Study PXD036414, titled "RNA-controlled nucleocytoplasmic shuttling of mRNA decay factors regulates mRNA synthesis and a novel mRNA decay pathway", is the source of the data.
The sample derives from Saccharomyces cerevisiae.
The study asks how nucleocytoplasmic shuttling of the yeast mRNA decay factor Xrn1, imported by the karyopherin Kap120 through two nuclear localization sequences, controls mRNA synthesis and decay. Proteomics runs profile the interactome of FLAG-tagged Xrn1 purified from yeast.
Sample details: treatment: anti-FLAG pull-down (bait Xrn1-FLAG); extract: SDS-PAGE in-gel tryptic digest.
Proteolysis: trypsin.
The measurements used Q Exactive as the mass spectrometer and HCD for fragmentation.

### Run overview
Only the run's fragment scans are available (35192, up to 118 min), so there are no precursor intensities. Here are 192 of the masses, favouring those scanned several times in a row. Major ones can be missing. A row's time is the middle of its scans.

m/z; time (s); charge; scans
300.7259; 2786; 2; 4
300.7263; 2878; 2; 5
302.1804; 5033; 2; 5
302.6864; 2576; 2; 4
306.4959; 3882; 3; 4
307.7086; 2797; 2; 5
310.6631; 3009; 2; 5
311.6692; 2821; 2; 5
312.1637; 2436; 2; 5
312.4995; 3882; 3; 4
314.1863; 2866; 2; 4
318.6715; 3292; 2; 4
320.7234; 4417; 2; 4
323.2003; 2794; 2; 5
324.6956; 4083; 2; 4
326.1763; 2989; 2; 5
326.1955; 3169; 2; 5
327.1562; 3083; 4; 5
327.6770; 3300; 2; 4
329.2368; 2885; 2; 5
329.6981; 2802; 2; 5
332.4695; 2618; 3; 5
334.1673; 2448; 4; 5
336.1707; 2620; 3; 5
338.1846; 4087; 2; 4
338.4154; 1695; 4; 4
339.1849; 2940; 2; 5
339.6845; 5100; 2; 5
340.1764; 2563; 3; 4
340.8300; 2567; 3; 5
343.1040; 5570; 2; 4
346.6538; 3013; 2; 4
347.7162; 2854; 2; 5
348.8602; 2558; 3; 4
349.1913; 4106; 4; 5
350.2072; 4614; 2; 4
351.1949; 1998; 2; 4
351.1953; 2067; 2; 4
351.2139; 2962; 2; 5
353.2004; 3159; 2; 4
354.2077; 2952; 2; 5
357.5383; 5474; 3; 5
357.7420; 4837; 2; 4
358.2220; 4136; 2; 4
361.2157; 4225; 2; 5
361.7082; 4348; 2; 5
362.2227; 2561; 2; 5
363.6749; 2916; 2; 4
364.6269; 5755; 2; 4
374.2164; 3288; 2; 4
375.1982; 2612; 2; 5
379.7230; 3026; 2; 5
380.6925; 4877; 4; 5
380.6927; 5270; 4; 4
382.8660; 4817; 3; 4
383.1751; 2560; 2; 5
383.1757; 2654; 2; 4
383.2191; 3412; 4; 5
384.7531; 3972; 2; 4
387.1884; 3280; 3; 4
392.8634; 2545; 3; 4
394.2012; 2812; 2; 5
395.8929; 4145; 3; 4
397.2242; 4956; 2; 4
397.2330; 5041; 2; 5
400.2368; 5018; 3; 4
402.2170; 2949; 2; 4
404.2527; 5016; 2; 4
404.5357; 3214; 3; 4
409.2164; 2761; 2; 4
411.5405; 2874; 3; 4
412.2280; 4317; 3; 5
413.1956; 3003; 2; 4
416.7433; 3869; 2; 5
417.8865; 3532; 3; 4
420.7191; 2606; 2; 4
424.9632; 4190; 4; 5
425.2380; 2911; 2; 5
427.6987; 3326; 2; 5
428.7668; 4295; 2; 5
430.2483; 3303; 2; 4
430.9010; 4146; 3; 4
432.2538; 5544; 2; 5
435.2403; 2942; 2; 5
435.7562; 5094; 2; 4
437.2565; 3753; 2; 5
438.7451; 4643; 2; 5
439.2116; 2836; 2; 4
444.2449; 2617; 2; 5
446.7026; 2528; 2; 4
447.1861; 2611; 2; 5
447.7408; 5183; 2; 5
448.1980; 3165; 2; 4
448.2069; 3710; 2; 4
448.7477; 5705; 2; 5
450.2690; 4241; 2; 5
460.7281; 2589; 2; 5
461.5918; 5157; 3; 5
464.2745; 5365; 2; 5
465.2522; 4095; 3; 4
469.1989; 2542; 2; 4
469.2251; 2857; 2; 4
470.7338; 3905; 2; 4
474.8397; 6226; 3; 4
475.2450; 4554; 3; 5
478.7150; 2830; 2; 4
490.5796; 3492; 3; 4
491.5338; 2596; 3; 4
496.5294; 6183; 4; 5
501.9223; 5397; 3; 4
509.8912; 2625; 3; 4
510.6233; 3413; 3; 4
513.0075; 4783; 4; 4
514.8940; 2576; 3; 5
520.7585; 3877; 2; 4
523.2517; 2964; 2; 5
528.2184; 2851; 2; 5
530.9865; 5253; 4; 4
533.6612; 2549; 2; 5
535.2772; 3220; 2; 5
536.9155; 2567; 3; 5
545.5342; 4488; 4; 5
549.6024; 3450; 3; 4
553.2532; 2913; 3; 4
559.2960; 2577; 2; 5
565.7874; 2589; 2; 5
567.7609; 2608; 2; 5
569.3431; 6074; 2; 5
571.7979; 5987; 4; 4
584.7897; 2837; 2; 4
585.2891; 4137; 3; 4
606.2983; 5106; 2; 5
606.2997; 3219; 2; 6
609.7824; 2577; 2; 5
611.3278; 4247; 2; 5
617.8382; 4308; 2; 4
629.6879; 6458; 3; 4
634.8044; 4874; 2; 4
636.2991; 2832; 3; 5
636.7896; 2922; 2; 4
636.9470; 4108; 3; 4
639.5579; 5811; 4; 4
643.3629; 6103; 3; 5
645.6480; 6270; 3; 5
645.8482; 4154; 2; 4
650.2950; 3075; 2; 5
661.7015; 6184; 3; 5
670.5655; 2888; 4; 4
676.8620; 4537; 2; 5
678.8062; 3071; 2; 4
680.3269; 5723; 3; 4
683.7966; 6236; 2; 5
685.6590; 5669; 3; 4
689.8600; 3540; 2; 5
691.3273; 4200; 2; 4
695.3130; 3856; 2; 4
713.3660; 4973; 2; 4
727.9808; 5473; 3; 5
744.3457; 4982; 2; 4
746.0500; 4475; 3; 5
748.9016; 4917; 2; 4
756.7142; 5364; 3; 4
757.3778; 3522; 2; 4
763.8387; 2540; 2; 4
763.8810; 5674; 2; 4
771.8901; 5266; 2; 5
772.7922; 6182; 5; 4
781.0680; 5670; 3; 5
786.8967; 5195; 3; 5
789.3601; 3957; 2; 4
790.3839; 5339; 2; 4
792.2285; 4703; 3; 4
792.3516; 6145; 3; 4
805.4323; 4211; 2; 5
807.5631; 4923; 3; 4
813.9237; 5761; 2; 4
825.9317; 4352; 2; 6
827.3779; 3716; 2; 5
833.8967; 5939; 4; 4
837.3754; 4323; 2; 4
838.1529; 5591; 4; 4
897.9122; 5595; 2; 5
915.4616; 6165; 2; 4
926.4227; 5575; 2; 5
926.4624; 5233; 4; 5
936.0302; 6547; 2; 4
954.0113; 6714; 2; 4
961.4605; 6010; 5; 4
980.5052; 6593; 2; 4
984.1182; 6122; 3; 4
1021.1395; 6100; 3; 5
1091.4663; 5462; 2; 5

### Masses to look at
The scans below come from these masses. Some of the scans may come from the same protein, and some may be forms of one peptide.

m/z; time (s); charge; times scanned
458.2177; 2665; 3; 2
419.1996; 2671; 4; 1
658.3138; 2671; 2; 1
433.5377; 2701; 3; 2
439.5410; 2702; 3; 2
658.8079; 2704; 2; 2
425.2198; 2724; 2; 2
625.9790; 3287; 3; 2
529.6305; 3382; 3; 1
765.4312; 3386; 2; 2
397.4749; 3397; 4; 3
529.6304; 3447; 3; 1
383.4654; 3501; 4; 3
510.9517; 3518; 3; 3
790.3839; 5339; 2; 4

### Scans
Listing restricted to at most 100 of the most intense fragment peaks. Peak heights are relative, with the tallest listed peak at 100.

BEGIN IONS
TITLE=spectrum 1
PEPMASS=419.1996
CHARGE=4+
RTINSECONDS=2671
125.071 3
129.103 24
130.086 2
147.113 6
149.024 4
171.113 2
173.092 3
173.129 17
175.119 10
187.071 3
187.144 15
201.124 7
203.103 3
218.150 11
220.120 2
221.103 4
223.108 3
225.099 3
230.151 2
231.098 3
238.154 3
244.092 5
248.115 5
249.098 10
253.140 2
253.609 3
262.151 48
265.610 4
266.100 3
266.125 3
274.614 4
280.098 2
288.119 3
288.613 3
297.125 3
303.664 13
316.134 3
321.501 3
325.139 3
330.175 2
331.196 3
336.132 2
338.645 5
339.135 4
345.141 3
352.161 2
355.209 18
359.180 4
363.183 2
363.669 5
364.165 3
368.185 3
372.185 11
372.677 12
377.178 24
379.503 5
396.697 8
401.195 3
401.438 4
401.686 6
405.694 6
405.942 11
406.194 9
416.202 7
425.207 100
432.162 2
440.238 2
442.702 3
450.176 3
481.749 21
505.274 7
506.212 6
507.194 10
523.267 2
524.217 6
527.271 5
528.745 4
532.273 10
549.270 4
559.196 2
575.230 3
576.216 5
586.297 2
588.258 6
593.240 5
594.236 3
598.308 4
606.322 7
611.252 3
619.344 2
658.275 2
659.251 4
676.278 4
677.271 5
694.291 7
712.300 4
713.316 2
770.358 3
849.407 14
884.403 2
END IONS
First choice: QHSNGSTIGGETKN(deam)SR (secure)
From: 5'-3' exoribonuclease 1 (XRN1, P22147)
Peak assignments:
internal IG: 171.113
y1+: 175.119
internal GE: 187.071
internal ET-CO: 203.103
b4-H2O++: 225.099
internal TK: 230.151
internal ET: 231.098
internal GGE: 244.092
b2-H2O+: 248.115
b2-NH3+: 249.098
y4++: 253.140
b5-H2O++: 253.609
y2+: 262.151
b2+: 266.125
internal GET: 288.119
b6-H2O++: 297.125
y5++: 303.664
y9+++: 321.501
b3-NH3+: 336.132
internal GGET: 345.141
y6-H2O++: 359.180
y6++: 368.185
y3+: 377.178
y7++: 396.697
y8-H2O++: 416.202
y8++: 425.207
b4-NH3+: 450.176
y9++: 481.749
y4+: 505.274
b5-H2O+: 506.212
b5-NH3+: 507.194
y10-H2O++: 523.267
b5+: 524.217
y10++: 532.273
b6-H2O+: 593.240
y5+: 606.322
b6+: 611.252
b7-H2O+: 694.291
b7+: 712.300
y8+: 849.407

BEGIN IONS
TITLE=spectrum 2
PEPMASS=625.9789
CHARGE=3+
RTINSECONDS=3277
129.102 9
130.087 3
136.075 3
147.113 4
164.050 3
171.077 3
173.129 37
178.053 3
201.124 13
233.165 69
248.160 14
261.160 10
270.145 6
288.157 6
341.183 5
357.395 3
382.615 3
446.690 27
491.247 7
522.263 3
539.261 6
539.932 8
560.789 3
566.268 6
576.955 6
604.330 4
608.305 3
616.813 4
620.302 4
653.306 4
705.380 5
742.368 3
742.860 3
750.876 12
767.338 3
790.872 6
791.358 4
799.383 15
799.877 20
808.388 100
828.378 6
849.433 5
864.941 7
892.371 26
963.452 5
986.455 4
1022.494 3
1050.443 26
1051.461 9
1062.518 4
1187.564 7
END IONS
First choice: FIN(deam)GKQHSNGSTIGGETK (probable)
From: 5'-3' exoribonuclease 1 (XRN1, P22147)
Peak assignments:
y1-H2O+: 129.102
y1-NH3+: 130.087
y1+: 147.113
a2+: 233.165
y2+: 248.160
b2+: 261.160
y5+: 491.247
y16+++: 539.261
y17+++: 576.955
y6+: 604.330
precursor-NH3+++: 620.302
y7+: 705.380
y15-NH3++: 742.368
y15++: 750.876
y16-H2O++: 799.383
y16-NH3++: 799.877
y16++: 808.388
y9+: 849.433
y12+: 1187.564

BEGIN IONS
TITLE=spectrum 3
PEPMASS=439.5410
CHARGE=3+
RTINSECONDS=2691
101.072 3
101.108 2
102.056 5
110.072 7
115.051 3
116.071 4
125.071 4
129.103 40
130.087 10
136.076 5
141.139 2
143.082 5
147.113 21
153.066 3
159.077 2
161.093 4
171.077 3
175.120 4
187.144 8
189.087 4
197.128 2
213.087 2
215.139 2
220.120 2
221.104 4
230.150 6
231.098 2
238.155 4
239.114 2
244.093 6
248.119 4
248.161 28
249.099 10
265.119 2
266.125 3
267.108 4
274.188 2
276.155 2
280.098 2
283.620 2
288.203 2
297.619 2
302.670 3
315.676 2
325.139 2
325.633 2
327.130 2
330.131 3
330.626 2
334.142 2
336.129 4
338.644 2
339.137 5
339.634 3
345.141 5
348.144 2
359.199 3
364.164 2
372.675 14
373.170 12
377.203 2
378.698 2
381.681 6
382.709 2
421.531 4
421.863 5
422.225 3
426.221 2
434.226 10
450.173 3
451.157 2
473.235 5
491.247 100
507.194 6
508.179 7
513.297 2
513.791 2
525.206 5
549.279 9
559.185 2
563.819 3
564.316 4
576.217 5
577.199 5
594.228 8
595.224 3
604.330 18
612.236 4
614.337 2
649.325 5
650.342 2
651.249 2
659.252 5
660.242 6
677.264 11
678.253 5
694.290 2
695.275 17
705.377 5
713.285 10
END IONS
Relative to scan 2, the neutral mass is about 559.31 Da lighter. Shared peaks include that scan's y1+, y2+, y5+, y6+ and y7+.
First choice: QHSN(deam)GSTIGGETK (probable); Q(deam)HSNGSTIGGETK (outside chance)
Positional isomers that this scan does not fully resolve.
From: 5'-3' exoribonuclease 1 (XRN1, P22147)
Peak assignments for the first candidate:
a1+: 101.072
K immonium: 101.108
E immonium: 102.056
H immonium: 110.072
internal GG: 115.051
y2-NH3++: 116.071
y1-H2O+: 129.103
y1-NH3+: 130.087
y1+: 147.113
internal ST-CO: 161.093
internal ST-H2O: 171.077
internal TI-CO: 187.144
internal ST: 189.087
internal TI-H2O: 197.128
internal ET-H2O: 213.087
internal TI: 215.139
y2-H2O+: 230.150
internal ET: 231.098
internal GGE: 244.093
y2+: 248.161
b2-NH3+: 249.099
b2+: 266.125
b6-H2O++: 297.619
y6++: 302.670
b3-NH3+: 336.129
internal GGET: 345.141
b7-H2O++: 348.144
y3+: 377.203
y4+: 434.226
b4-H2O+: 450.173
b4-NH3+: 451.157
y5-H2O+: 473.235
y5+: 491.247
b5-H2O+: 507.194
b5-NH3+: 508.179
b5+: 525.206
b6-H2O+: 594.228
y6+: 604.330
b6+: 612.236
b7-H2O+: 695.275
y7+: 705.377
b7+: 713.285

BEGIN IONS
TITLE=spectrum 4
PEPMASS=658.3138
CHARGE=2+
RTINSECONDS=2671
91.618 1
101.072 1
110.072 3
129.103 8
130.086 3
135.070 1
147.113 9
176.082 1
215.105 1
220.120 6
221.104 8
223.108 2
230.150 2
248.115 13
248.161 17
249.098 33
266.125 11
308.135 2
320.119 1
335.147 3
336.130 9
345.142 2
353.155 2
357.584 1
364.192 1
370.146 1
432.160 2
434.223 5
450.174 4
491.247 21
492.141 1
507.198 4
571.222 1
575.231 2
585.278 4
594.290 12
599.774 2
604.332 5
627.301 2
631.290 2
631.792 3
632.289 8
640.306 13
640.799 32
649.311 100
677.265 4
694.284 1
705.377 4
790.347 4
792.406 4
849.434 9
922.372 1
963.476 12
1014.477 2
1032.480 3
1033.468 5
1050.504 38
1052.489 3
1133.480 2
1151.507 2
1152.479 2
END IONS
Relative to scan 3, this peptide measures about 0.99 Da lighter. Shared peaks include scan 3's b2+, y1+, y2+, y4+, y5+, y6+ and y7+.
First choice: QHSNGSTIGGETK (secure)
From: 5'-3' exoribonuclease 1 (XRN1, P22147)
Peak assignments:
a1+: 101.072
H immonium: 110.072
y1-H2O+: 129.103
y1-NH3+: 130.086
y1+: 147.113
y2-H2O+: 230.150
b2-H2O+: 248.115
y2+: 248.161
b2-NH3+: 249.098
b2+: 266.125
b3-H2O+: 335.147
b3-NH3+: 336.130
internal GGET: 345.142
b3+: 353.155
y4+: 434.223
b4-NH3+: 450.174
y5+: 491.247
b5-NH3+: 507.198
y12-H2O++: 585.278
y12++: 594.290
y6+: 604.332
precursor-H2O++: 649.311
b7-H2O+: 694.284
y7+: 705.377
y8+: 792.406
y9+: 849.434
y10+: 963.476
y11-H2O+: 1032.480
y11-NH3+: 1033.468
y11+: 1050.504
b12-H2O+: 1151.507
b12-NH3+: 1152.479

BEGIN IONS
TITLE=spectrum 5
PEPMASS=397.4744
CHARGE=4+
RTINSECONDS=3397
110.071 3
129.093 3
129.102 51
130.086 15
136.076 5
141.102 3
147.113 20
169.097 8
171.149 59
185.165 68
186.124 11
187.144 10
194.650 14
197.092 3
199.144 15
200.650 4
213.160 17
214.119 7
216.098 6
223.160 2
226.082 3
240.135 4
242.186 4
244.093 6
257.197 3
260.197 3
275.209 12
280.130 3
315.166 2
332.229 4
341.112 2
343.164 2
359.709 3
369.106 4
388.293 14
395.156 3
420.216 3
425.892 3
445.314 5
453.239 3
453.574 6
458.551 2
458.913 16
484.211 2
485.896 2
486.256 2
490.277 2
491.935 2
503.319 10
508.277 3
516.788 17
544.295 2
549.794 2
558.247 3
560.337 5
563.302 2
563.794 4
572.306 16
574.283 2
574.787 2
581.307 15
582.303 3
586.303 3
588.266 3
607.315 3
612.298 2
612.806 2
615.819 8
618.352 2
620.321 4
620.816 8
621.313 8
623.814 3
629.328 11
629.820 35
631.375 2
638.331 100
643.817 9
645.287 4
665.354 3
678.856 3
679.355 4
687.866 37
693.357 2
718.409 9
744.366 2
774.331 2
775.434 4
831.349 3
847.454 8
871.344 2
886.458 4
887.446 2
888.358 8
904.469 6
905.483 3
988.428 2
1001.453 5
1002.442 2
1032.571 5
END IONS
First choice: IVVNEKE(cam)SQDLKK (uncertain); IVVNEK(cam)ESQDLKK (outside chance)
Positional isomers that this scan does not fully resolve.
From: 5'-3' exoribonuclease 1 (XRN1, P22147), if the peptide is right
Peak assignments for the first candidate:
y1-H2O+: 129.102
y1-NH3+: 130.086
y1+: 147.113
internal VV-CO: 171.149
a2+: 185.165
internal VN-CO: 186.124
y3++: 194.650
internal VV: 199.144
b2+: 213.160
internal VN: 214.119
internal SQ: 216.098
internal NE-H2O: 226.082
internal LK: 242.186
internal NE: 244.093
y2-H2O+: 257.197
y2+: 275.209
internal KE(cam): 315.166
internal VNE: 343.164
y6++: 359.709
y3+: 388.293
y10+++: 425.892
y11+++: 458.913
y12+++: 491.935
y4+: 503.319
y8-NH3++: 508.277
y8++: 516.788
y9-H2O++: 572.306
y9++: 581.307
y10-H2O++: 629.328
y10-NH3++: 629.820
y5+: 631.375
y10++: 638.331
y11-H2O++: 678.856
y11-NH3++: 679.355
y11++: 687.866
y6+: 718.409
y7-H2O+: 886.458
y7-NH3+: 887.446
y7+: 904.469
y8+: 1032.571

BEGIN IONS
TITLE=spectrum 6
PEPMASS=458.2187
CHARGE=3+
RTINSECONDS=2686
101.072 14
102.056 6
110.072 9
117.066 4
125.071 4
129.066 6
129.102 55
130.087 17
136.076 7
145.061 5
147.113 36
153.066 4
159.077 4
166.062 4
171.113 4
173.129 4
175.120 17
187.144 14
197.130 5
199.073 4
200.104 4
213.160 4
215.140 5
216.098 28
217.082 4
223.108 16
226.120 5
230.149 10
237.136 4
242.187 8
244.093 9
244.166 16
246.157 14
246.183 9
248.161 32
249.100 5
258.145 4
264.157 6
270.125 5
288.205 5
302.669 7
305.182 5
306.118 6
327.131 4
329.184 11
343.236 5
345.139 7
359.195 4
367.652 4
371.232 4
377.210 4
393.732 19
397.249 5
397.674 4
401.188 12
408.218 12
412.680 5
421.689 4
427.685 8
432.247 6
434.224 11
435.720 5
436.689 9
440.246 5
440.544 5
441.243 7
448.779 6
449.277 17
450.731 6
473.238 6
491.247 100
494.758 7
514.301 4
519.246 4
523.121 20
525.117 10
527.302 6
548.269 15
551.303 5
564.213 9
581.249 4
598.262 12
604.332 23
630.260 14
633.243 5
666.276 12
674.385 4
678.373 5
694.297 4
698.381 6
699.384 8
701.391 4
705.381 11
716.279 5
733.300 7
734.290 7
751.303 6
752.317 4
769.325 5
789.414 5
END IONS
Relative to scan 4, the neutral mass is about 57.02 Da heavier. The peaks in common include scan 4's y1+, y2+, y4+, y5+, y6+ and y7+.
First choice: QH(cam)SNGSTIGGETK (uncertain); (cam)-QHSNGSTIGGETK (outside chance)
Positional isomers that this scan does not fully resolve.
From: 5'-3' exoribonuclease 1 (XRN1, P22147), if the peptide is right
Peak assignments for the first candidate:
a1+: 101.072
E immonium: 102.056
H immonium: 110.072
y1-H2O+: 129.102
y1-NH3+: 130.087
y1+: 147.113
y2-H2O+: 230.149
internal GGE: 244.093
y2+: 248.161
y6++: 302.669
b2-NH3+: 306.118
internal TIGG: 329.184
internal GGET: 345.139
y3-H2O+: 359.195
y3+: 377.210
y4+: 434.224
y5-H2O+: 473.238
y5+: 491.247
b5-NH3+: 564.213
b5+: 581.249
y6+: 604.332
y7+: 705.381
b7-H2O+: 751.303
b7+: 769.325

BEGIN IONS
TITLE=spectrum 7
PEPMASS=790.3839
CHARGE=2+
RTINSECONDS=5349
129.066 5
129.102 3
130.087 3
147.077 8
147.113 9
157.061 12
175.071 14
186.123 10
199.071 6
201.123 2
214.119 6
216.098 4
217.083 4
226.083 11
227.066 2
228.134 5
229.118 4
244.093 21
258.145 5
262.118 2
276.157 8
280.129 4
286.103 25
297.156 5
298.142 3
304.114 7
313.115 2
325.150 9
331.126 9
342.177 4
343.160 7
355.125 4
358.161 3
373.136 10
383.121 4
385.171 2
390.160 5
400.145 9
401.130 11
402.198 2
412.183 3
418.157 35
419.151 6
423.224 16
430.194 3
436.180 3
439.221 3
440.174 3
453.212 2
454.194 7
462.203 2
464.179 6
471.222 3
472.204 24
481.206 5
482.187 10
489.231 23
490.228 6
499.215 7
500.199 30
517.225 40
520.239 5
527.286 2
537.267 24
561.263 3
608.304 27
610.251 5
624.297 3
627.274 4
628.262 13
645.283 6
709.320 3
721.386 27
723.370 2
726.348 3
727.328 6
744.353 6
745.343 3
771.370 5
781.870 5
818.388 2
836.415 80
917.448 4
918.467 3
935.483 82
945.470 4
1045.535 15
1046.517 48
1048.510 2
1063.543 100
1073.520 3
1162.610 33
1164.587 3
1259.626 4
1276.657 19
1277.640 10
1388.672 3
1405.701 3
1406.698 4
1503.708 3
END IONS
First choice: SSENVQVDLANFEK (secure)
From: 5'-3' exoribonuclease 1 (XRN1, P22147)
Peak assignments:
y1-H2O+: 129.102
y1-NH3+: 130.087
a2+: 147.077
y1+: 147.113
b2-H2O+: 157.061
b2+: 175.071
internal NV-CO: 186.123
internal SE-H2O: 199.071
internal DL-CO: 201.123
internal NV: 214.119
internal EN-CO: 216.098
internal SE: 217.083
internal EN-H2O: 226.083
internal VQ: 228.134
internal DL: 229.118
internal EN: 244.093
y2-H2O+: 258.145
internal NF: 262.118
y2+: 276.157
b3-H2O+: 286.103
b3+: 304.114
internal SEN-H2O: 313.115
internal ENV-H2O: 325.150
internal SEN: 331.126
internal NVQ: 342.177
internal ENV: 343.160
a4+: 390.160
b4-H2O+: 400.145
b4-NH3+: 401.130
b4+: 418.157
y3+: 423.224
internal SENV: 430.194
internal ENVQ: 471.222
a5+: 489.231
b5-H2O+: 499.215
b5-NH3+: 500.199
b5+: 517.225
y4-NH3+: 520.239
y4+: 537.267
y5+: 608.304
b6-H2O+: 627.274
b6-NH3+: 628.262
b6+: 645.283
y6+: 721.386
b7-H2O+: 726.348
b7-NH3+: 727.328
b7+: 744.353
precursor-NH3++: 781.870
y7+: 836.415
y8+: 935.483
y9-H2O+: 1045.535
y9-NH3+: 1046.517
y9+: 1063.543
y10+: 1162.610
y11-NH3+: 1259.626
y11+: 1276.657
y12-NH3+: 1388.672
y12+: 1405.701
y12+ 13C: 1406.698

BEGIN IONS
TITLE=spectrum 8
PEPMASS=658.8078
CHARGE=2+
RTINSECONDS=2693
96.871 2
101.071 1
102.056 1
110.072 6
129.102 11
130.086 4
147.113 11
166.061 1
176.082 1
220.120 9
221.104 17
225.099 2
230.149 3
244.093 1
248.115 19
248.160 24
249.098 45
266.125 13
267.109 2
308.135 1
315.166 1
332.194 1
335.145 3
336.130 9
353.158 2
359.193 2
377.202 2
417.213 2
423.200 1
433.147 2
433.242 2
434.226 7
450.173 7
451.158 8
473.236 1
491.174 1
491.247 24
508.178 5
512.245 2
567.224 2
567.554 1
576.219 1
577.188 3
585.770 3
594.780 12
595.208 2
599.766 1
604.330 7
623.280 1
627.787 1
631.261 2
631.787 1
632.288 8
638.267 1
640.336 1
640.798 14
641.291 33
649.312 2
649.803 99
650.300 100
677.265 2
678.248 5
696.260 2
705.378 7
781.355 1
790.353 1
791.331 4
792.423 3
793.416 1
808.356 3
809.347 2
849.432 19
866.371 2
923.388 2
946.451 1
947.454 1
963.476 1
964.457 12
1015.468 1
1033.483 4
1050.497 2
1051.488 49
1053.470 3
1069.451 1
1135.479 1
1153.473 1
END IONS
Same neutral mass as scan 3, at another charge and at about the same time. The peaks in common include that scan's b2+, y1+, y2+, y3+, y4+, y5+, y6+ and y7+.
First choice: QHSN(deam)GSTIGGETK (secure)
From: 5'-3' exoribonuclease 1 (XRN1, P22147)
Peak assignments:
a1+: 101.071
E immonium: 102.056
H immonium: 110.072
y1-H2O+: 129.102
y1-NH3+: 130.086
y1+: 147.113
internal HS: 225.099
y2-H2O+: 230.149
internal GGE: 244.093
b2-H2O+: 248.115
y2+: 248.160
b2-NH3+: 249.098
b2+: 266.125
b3-H2O+: 335.145
b3-NH3+: 336.130
b3+: 353.158
y3-H2O+: 359.193
y3+: 377.202
y4+: 434.226
b4-H2O+: 450.173
b4-NH3+: 451.158
y5-H2O+: 473.236
y5+: 491.247
b5-NH3+: 508.178
y12-H2O++: 585.770
y12++: 594.780
b6-NH3+: 595.208
y6+: 604.330
precursor-H2O++: 649.803
precursor-NH3++: 650.300
b7-NH3+: 696.260
y7+: 705.378
b8-H2O+: 808.356
b8-NH3+: 809.347
y9+: 849.432
b9-NH3+: 866.371
b10-NH3+: 923.388
y10-H2O+: 946.451
y10-H2O+ 13C: 947.454
y10+: 964.457
y11-H2O+: 1033.483
y11+: 1051.488
b11+: 1069.451
b12-NH3+: 1153.473

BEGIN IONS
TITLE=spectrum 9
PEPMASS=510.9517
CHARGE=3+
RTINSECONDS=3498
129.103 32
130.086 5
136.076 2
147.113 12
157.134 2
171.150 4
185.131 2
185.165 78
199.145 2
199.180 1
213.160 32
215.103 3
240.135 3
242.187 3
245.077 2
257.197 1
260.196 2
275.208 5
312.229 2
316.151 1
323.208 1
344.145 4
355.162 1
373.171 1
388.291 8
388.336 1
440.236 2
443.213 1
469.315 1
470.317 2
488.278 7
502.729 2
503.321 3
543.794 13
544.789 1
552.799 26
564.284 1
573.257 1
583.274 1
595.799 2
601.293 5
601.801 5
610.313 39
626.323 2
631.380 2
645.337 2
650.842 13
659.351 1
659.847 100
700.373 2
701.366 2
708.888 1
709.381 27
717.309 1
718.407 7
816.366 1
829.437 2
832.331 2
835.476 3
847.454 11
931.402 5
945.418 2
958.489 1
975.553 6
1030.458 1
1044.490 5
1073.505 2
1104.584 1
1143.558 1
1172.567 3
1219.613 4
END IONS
First choice: IVVN(deam)EKESQDLKK (secure)
From: 5'-3' exoribonuclease 1 (XRN1, P22147)
Peak assignments:
y1-H2O+: 129.103
y1-NH3+: 130.086
y1+: 147.113
internal VV-CO: 171.150
a2+: 185.165
internal VV: 199.145
b2+: 213.160
internal VN(deam): 215.103
internal LK: 242.187
internal N(deam)E: 245.077
y2-H2O+: 257.197
y2+: 275.208
b3+: 312.229
internal VN(deam)E: 344.145
internal N(deam)EK-H2O: 355.162
internal N(deam)EK: 373.171
y3+: 388.291
y11+++: 440.236
internal VVN(deam)E: 443.213
y8++: 488.278
y4+: 503.321
y9-H2O++: 543.794
y9++: 552.799
y10-NH3++: 601.801
y10++: 610.313
y5+: 631.380
y11-H2O++: 650.842
y11++: 659.847
y12-H2O++: 700.373
y12++: 709.381
y6+: 718.407
y7-H2O+: 829.437
y7+: 847.454
y8+: 975.553
y9+: 1104.584
b10+: 1143.558
y10+: 1219.613

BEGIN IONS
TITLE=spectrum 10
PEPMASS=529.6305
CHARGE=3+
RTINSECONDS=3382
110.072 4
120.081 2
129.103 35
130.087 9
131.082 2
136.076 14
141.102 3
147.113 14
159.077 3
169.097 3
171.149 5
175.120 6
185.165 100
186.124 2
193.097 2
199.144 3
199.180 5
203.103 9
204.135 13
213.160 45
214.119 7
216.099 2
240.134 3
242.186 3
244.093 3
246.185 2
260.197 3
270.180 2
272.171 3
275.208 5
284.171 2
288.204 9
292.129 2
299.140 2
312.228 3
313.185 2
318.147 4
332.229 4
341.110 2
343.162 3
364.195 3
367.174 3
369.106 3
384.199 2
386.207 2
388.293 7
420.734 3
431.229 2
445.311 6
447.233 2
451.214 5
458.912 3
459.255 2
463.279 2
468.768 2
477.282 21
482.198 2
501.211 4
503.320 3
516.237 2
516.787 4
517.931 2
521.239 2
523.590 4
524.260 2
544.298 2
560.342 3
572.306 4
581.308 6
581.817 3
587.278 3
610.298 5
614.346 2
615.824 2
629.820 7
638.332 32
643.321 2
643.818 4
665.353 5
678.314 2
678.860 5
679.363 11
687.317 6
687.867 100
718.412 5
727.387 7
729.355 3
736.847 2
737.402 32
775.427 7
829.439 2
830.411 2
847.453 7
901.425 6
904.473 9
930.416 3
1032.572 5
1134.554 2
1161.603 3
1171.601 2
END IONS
Compared with scan 9, the neutral mass is about 56.04 Da heavier. Recurring here: scan 9's b2+, b3+, y1+, y2+, y3+, y4+, y6+ and y7+. Moved by the same mass, divided by the ion's charge: scan 9's y10++ to 638.332, y11++ to 687.867, y11+++ to 458.912, y12++ to 737.402.
First choice: IVVNEK(cam)ESQDLKK (favoured)
From: 5'-3' exoribonuclease 1 (XRN1, P22147), if the peptide is right
Peak assignments:
y1-H2O+: 129.103
y1-NH3+: 130.087
y1+: 147.113
internal VV-CO: 171.149
a2+: 185.165
internal VN-CO: 186.124
internal VV: 199.144
b2+: 213.160
internal VN: 214.119
internal SQ: 216.099
internal LK: 242.186
internal NE: 244.093
y2+: 275.208
b3+: 312.228
internal VVN: 313.185
internal VNE: 343.162
y3+: 388.293
y11+++: 458.912
y4+: 503.320
y8++: 516.787
y9-H2O++: 572.306
y9++: 581.308
y5-NH3+: 614.346
y10-NH3++: 629.820
y10++: 638.332
y11-H2O++: 678.860
y11++: 687.867
y6+: 718.412
y12++: 737.402
y7-H2O+: 829.439
y7+: 847.453
y8+: 1032.572
y9+: 1161.603

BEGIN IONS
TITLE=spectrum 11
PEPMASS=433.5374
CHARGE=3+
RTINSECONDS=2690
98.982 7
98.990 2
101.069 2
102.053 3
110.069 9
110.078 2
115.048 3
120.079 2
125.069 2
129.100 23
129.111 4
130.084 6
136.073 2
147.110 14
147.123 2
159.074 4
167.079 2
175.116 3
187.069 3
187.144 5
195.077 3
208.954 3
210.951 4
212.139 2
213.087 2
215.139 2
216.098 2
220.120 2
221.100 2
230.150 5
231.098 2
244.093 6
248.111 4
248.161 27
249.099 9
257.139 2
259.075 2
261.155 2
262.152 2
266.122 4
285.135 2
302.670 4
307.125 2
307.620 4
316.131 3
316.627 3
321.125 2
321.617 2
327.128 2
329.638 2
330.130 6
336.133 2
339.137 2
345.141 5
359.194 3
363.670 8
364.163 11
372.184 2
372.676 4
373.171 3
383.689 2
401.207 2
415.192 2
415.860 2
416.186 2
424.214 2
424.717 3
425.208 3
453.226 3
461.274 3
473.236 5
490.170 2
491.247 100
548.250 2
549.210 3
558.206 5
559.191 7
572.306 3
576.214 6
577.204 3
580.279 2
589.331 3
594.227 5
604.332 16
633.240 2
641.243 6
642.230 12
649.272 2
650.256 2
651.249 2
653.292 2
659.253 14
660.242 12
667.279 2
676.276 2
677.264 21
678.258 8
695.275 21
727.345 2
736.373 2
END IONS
Compared with scan 4, this peptide measures about 17.02 Da lighter. Shared peaks include that scan's y2+, y5+ and y6+. Moved by the same mass: scan 4's b2+ to 249.099, b3+ to 336.133.
First choice: (pyro)-QHSNGSTIGGETK (secure)
From: 5'-3' exoribonuclease 1 (XRN1, P22147)
Peak assignments:
H immonium: 110.069
internal TI-CO: 187.144
internal ET-H2O: 213.087
internal TI: 215.139
y2-H2O+: 230.150
internal ET: 231.098
internal GGE: 244.093
y2+: 248.161
b2+: 249.099
y6++: 302.670
b3+: 336.133
b7-H2O++: 339.137
internal GGET: 345.141
y3-H2O+: 359.194
y5-H2O+: 473.236
b5-NH3+: 490.170
y5+: 491.247
b6-H2O+: 576.214
b6-NH3+: 577.204
b6+: 594.227
y6+: 604.332
a7+: 667.279
b7-H2O+: 677.264
b7+: 695.275

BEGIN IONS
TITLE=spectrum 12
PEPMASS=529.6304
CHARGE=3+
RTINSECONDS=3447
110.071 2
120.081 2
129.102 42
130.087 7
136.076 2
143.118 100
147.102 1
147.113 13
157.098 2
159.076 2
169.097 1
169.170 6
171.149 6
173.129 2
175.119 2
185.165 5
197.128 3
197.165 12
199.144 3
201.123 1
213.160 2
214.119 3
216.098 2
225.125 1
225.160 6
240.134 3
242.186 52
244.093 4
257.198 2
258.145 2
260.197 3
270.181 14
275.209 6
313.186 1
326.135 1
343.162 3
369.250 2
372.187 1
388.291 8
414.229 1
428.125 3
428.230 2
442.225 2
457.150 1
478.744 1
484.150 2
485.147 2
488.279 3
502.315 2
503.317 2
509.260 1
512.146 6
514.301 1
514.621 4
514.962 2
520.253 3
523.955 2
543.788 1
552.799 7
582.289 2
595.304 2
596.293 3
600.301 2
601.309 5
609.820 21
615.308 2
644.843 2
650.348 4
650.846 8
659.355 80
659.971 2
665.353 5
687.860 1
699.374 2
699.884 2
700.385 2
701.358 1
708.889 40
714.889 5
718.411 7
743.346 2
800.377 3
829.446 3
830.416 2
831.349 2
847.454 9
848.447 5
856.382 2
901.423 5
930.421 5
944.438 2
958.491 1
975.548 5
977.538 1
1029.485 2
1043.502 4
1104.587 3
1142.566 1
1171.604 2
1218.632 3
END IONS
Relative to scan 9, the neutral mass is about 56.04 Da heavier. The peaks in common include that scan's y3+, y4+, y6+, y7+, y8+, y8++, y9+ and y9++.
First choice: (cam)-IVVNEKESQDLKK (favoured)
From: 5'-3' exoribonuclease 1 (XRN1, P22147), if the peptide is right
Peak assignments:
y1-H2O+: 129.102
y1-NH3+: 130.087
a1+: 143.118
y1+: 147.113
internal VV-CO: 171.149
internal VV: 199.144
internal VN: 214.119
internal SQ: 216.098
internal EK-H2O: 240.134
a2+: 242.186
internal NE: 244.093
y2-H2O+: 257.198
internal EK: 258.145
b2+: 270.181
y2+: 275.209
internal VVN: 313.186
internal VNE: 343.162
b3+: 369.250
internal NEK: 372.187
y3+: 388.291
y8++: 488.279
y4+: 503.317
precursor-NH3+++: 523.955
y9++: 552.799
b5-NH3+: 595.304
b10++: 600.301
y10-NH3++: 601.309
y10++: 609.820
y11-H2O++: 650.348
y11-NH3++: 650.846
y11++: 659.355
y12-H2O++: 699.884
y12-H2O++ 13C: 700.385
y12++: 708.889
y6+: 718.411
y7-H2O+: 829.446
y7+: 847.454
y8+: 975.548
y9+: 1104.587
y10+: 1218.632

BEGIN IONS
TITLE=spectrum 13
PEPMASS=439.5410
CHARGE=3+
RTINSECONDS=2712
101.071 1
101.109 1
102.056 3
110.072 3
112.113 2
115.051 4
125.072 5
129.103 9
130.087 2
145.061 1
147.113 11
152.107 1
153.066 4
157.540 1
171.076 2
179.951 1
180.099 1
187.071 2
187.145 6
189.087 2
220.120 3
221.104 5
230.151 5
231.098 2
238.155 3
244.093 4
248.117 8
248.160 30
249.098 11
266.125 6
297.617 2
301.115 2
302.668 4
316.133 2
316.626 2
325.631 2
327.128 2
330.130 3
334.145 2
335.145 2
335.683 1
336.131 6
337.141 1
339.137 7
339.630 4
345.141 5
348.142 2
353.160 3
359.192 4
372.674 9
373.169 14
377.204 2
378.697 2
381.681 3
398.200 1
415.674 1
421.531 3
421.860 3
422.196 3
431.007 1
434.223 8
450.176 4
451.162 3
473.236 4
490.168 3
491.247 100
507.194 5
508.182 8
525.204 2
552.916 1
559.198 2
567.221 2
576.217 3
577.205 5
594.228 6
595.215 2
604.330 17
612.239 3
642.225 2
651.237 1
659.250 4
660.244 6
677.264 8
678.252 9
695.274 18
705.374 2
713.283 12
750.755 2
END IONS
Same precursor as scan 3 and at about the same time. Recurring here: that scan's y1+, y2+, y3+, y4+, y5+, y6+, y6++ and y7+.
First choice: QHSN(deam)GSTIGGETK (secure)
From: 5'-3' exoribonuclease 1 (XRN1, P22147)
Peak assignments:
a1+: 101.071
K immonium: 101.109
E immonium: 102.056
H immonium: 110.072
internal GG: 115.051
y1-H2O+: 129.103
y1-NH3+: 130.087
internal GS: 145.061
y1+: 147.113
internal ST-H2O: 171.076
y3-H2O++: 180.099
internal GE: 187.071
internal ST: 189.087
y2-H2O+: 230.151
internal ET: 231.098
internal GGE: 244.093
b2-H2O+: 248.117
y2+: 248.160
b2-NH3+: 249.098
b2+: 266.125
b6-H2O++: 297.617
y6++: 302.668
b3-H2O+: 335.145
b3-NH3+: 336.131
internal GGET: 345.141
b7-H2O++: 348.142
b3+: 353.160
y3-H2O+: 359.192
y3+: 377.204
y4+: 434.223
b4-H2O+: 450.176
b4-NH3+: 451.162
y5-H2O+: 473.236
y5+: 491.247
b5-H2O+: 507.194
b5-NH3+: 508.182
b5+: 525.204
b6-H2O+: 594.228
b6-NH3+: 595.215
y6+: 604.330
b6+: 612.239
b7-H2O+: 695.274
y7+: 705.374
b7+: 713.283

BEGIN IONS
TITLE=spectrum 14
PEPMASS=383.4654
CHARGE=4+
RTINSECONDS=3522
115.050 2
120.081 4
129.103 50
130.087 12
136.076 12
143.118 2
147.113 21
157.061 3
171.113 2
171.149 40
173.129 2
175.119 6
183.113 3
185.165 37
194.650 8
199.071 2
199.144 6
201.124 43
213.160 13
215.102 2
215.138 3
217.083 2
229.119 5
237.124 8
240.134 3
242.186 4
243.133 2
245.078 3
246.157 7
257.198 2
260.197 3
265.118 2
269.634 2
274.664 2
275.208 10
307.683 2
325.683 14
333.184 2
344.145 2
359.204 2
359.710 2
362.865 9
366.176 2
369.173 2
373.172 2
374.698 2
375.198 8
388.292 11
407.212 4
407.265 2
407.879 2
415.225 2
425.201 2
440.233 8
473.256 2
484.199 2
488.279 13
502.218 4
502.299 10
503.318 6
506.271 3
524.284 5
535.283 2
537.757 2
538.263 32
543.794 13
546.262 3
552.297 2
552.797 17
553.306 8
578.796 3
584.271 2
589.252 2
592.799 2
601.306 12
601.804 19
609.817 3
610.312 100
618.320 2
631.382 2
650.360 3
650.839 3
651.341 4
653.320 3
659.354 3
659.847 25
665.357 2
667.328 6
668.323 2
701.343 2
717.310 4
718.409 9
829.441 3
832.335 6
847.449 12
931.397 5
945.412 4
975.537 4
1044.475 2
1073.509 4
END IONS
The same neutral mass as scan 9, at another charge and at about the same time. Shared peaks include that scan's y6+, y7+, y8+, y8++, y9++, y10++, y11++ and y11+++.
First choice: IVVN(deam)EKESQDLKK (secure)
From: 5'-3' exoribonuclease 1 (XRN1, P22147)
Peak assignments:
y1-H2O+: 129.103
y1-NH3+: 130.087
y1+: 147.113
internal VV-CO: 171.149
a2+: 185.165
y3++: 194.650
internal ES-H2O: 199.071
internal VV: 199.144
internal DL-CO: 201.124
b2+: 213.160
internal VN(deam): 215.102
internal ES: 217.083
internal DL: 229.119
internal LK: 242.186
internal N(deam)E: 245.078
y2-H2O+: 257.198
y2+: 275.208
y5-NH3++: 307.683
internal VN(deam)E: 344.145
y6++: 359.710
internal N(deam)EK: 373.172
y3+: 388.292
y10+++: 407.212
y7-H2O++: 415.225
y11+++: 440.233
y12+++: 473.256
y8++: 488.279
internal N(deam)EKE: 502.218
y4+: 503.318
y9-H2O++: 543.794
y9++: 552.797
y10-H2O++: 601.306
y10-NH3++: 601.804
y10++: 610.312
y5+: 631.382
y11-H2O++: 650.839
y11-NH3++: 651.341
y11++: 659.847
y6+: 718.409
y7-H2O+: 829.441
y7+: 847.449
y8+: 975.537

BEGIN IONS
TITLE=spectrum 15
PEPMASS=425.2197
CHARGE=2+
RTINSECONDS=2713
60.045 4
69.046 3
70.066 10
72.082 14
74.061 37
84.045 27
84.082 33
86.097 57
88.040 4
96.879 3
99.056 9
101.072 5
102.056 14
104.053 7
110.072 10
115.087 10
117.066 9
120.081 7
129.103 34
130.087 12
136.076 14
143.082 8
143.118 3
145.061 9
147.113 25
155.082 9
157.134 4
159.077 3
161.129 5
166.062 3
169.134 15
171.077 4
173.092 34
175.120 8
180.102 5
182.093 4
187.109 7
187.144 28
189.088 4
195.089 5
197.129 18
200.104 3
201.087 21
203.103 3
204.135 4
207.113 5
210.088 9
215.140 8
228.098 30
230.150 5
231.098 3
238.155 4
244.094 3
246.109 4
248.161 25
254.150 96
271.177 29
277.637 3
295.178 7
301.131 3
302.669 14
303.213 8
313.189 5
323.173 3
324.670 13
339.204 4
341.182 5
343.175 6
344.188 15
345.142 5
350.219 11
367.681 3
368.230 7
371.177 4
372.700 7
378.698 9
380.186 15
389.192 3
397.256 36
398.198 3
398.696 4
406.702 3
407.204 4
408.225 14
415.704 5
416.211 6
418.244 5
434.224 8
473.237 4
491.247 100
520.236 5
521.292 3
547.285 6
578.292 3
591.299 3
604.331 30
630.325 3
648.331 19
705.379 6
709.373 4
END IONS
Relative to scan 4, this peptide measures about 466.19 Da lighter. The peaks in common include scan 4's y1+, y2+, y4+, y5+, y6+ and y7+.
First choice: GSTIGGETK (secure)
From: 5'-3' exoribonuclease 1 (XRN1, P22147)
Peak assignments:
S immonium: 60.045
T immonium: 74.061
E-H2O immonium: 84.045
K-NH3 immonium: 84.082
L/I immonium: 86.097
E immonium: 102.056
a2+: 117.066
y1-H2O+: 129.103
y1-NH3+: 130.087
b2+: 145.061
y1+: 147.113
b3-H2O+: 228.098
y2-H2O+: 230.150
internal GGE: 244.094
b3+: 246.109
y2+: 248.161
y6++: 302.669
b4-H2O+: 341.182
y7-H2O++: 344.188
internal GGET: 345.142
b5+: 416.211
y4+: 434.224
b6+: 473.237
y5+: 491.247
y6+: 604.331
y7+: 705.379

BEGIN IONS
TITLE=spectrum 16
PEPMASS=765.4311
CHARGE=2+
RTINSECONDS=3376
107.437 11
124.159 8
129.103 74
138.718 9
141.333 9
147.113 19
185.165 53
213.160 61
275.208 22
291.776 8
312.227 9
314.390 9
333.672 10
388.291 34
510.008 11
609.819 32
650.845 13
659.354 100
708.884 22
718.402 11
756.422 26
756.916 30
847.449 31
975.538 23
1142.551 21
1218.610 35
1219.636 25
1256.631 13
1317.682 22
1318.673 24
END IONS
Against scan 14, this peptide measures about 0.98 Da lighter. Shared peaks include scan 14's b2+, y1+, y2+, y3+, y6+, y7+ and y8+. Moved by the same mass, divided by the ion's charge: that scan's y10++ to 609.819, y11++ to 659.354.
First choice: IVVNEKESQDLKK (secure)
From: 5'-3' exoribonuclease 1 (XRN1, P22147)
Peak assignments:
y1-H2O+: 129.103
y1+: 147.113
a2+: 185.165
b2+: 213.160
y2+: 275.208
b3+: 312.227
y3+: 388.291
y10++: 609.819
y11-NH3++: 650.845
y11++: 659.354
y12++: 708.884
y6+: 718.402
precursor-H2O++: 756.422
precursor-NH3++: 756.916
y7+: 847.449
y8+: 975.538
b10+: 1142.551
y10+: 1218.610
y11+: 1317.682

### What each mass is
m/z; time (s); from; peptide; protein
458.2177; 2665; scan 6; QH(cam)SNGSTIGGETK (uncertain); XRN1, if the peptide is right
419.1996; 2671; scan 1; QHSNGSTIGGETKN(deam)SR; XRN1
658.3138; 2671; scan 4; QHSNGSTIGGETK; XRN1
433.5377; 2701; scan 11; (pyro)-QHSNGSTIGGETK; XRN1
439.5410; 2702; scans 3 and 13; QHSN(deam)GSTIGGETK; XRN1
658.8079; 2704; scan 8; QHSN(deam)GSTIGGETK; XRN1
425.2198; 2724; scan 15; GSTIGGETK; XRN1
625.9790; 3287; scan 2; FIN(deam)GKQHSNGSTIGGETK; XRN1
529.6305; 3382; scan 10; IVVNEK(cam)ESQDLKK (uncertain); XRN1, if the peptide is right
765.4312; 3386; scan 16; IVVNEKESQDLKK; XRN1
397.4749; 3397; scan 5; IVVNEKE(cam)SQDLKK (uncertain); XRN1, if the peptide is right
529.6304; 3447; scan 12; (cam)-IVVNEKESQDLKK (uncertain); XRN1, if the peptide is right
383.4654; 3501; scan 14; IVVN(deam)EKESQDLKK; XRN1
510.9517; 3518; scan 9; IVVN(deam)EKESQDLKK; XRN1
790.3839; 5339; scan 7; SSENVQVDLANFEK; XRN1

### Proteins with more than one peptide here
- Scans 1, 2, 3, 4, 7, 8, 9, 11, 13, 14, 15 and 16: 6 peptides of 5'-3' exoribonuclease 1 (XRN1, P22147). These scans cover residues 1329-1342 and 1460-1493 of its 1528 residues. Scans 5, 6, 10 and 12 may belong here too.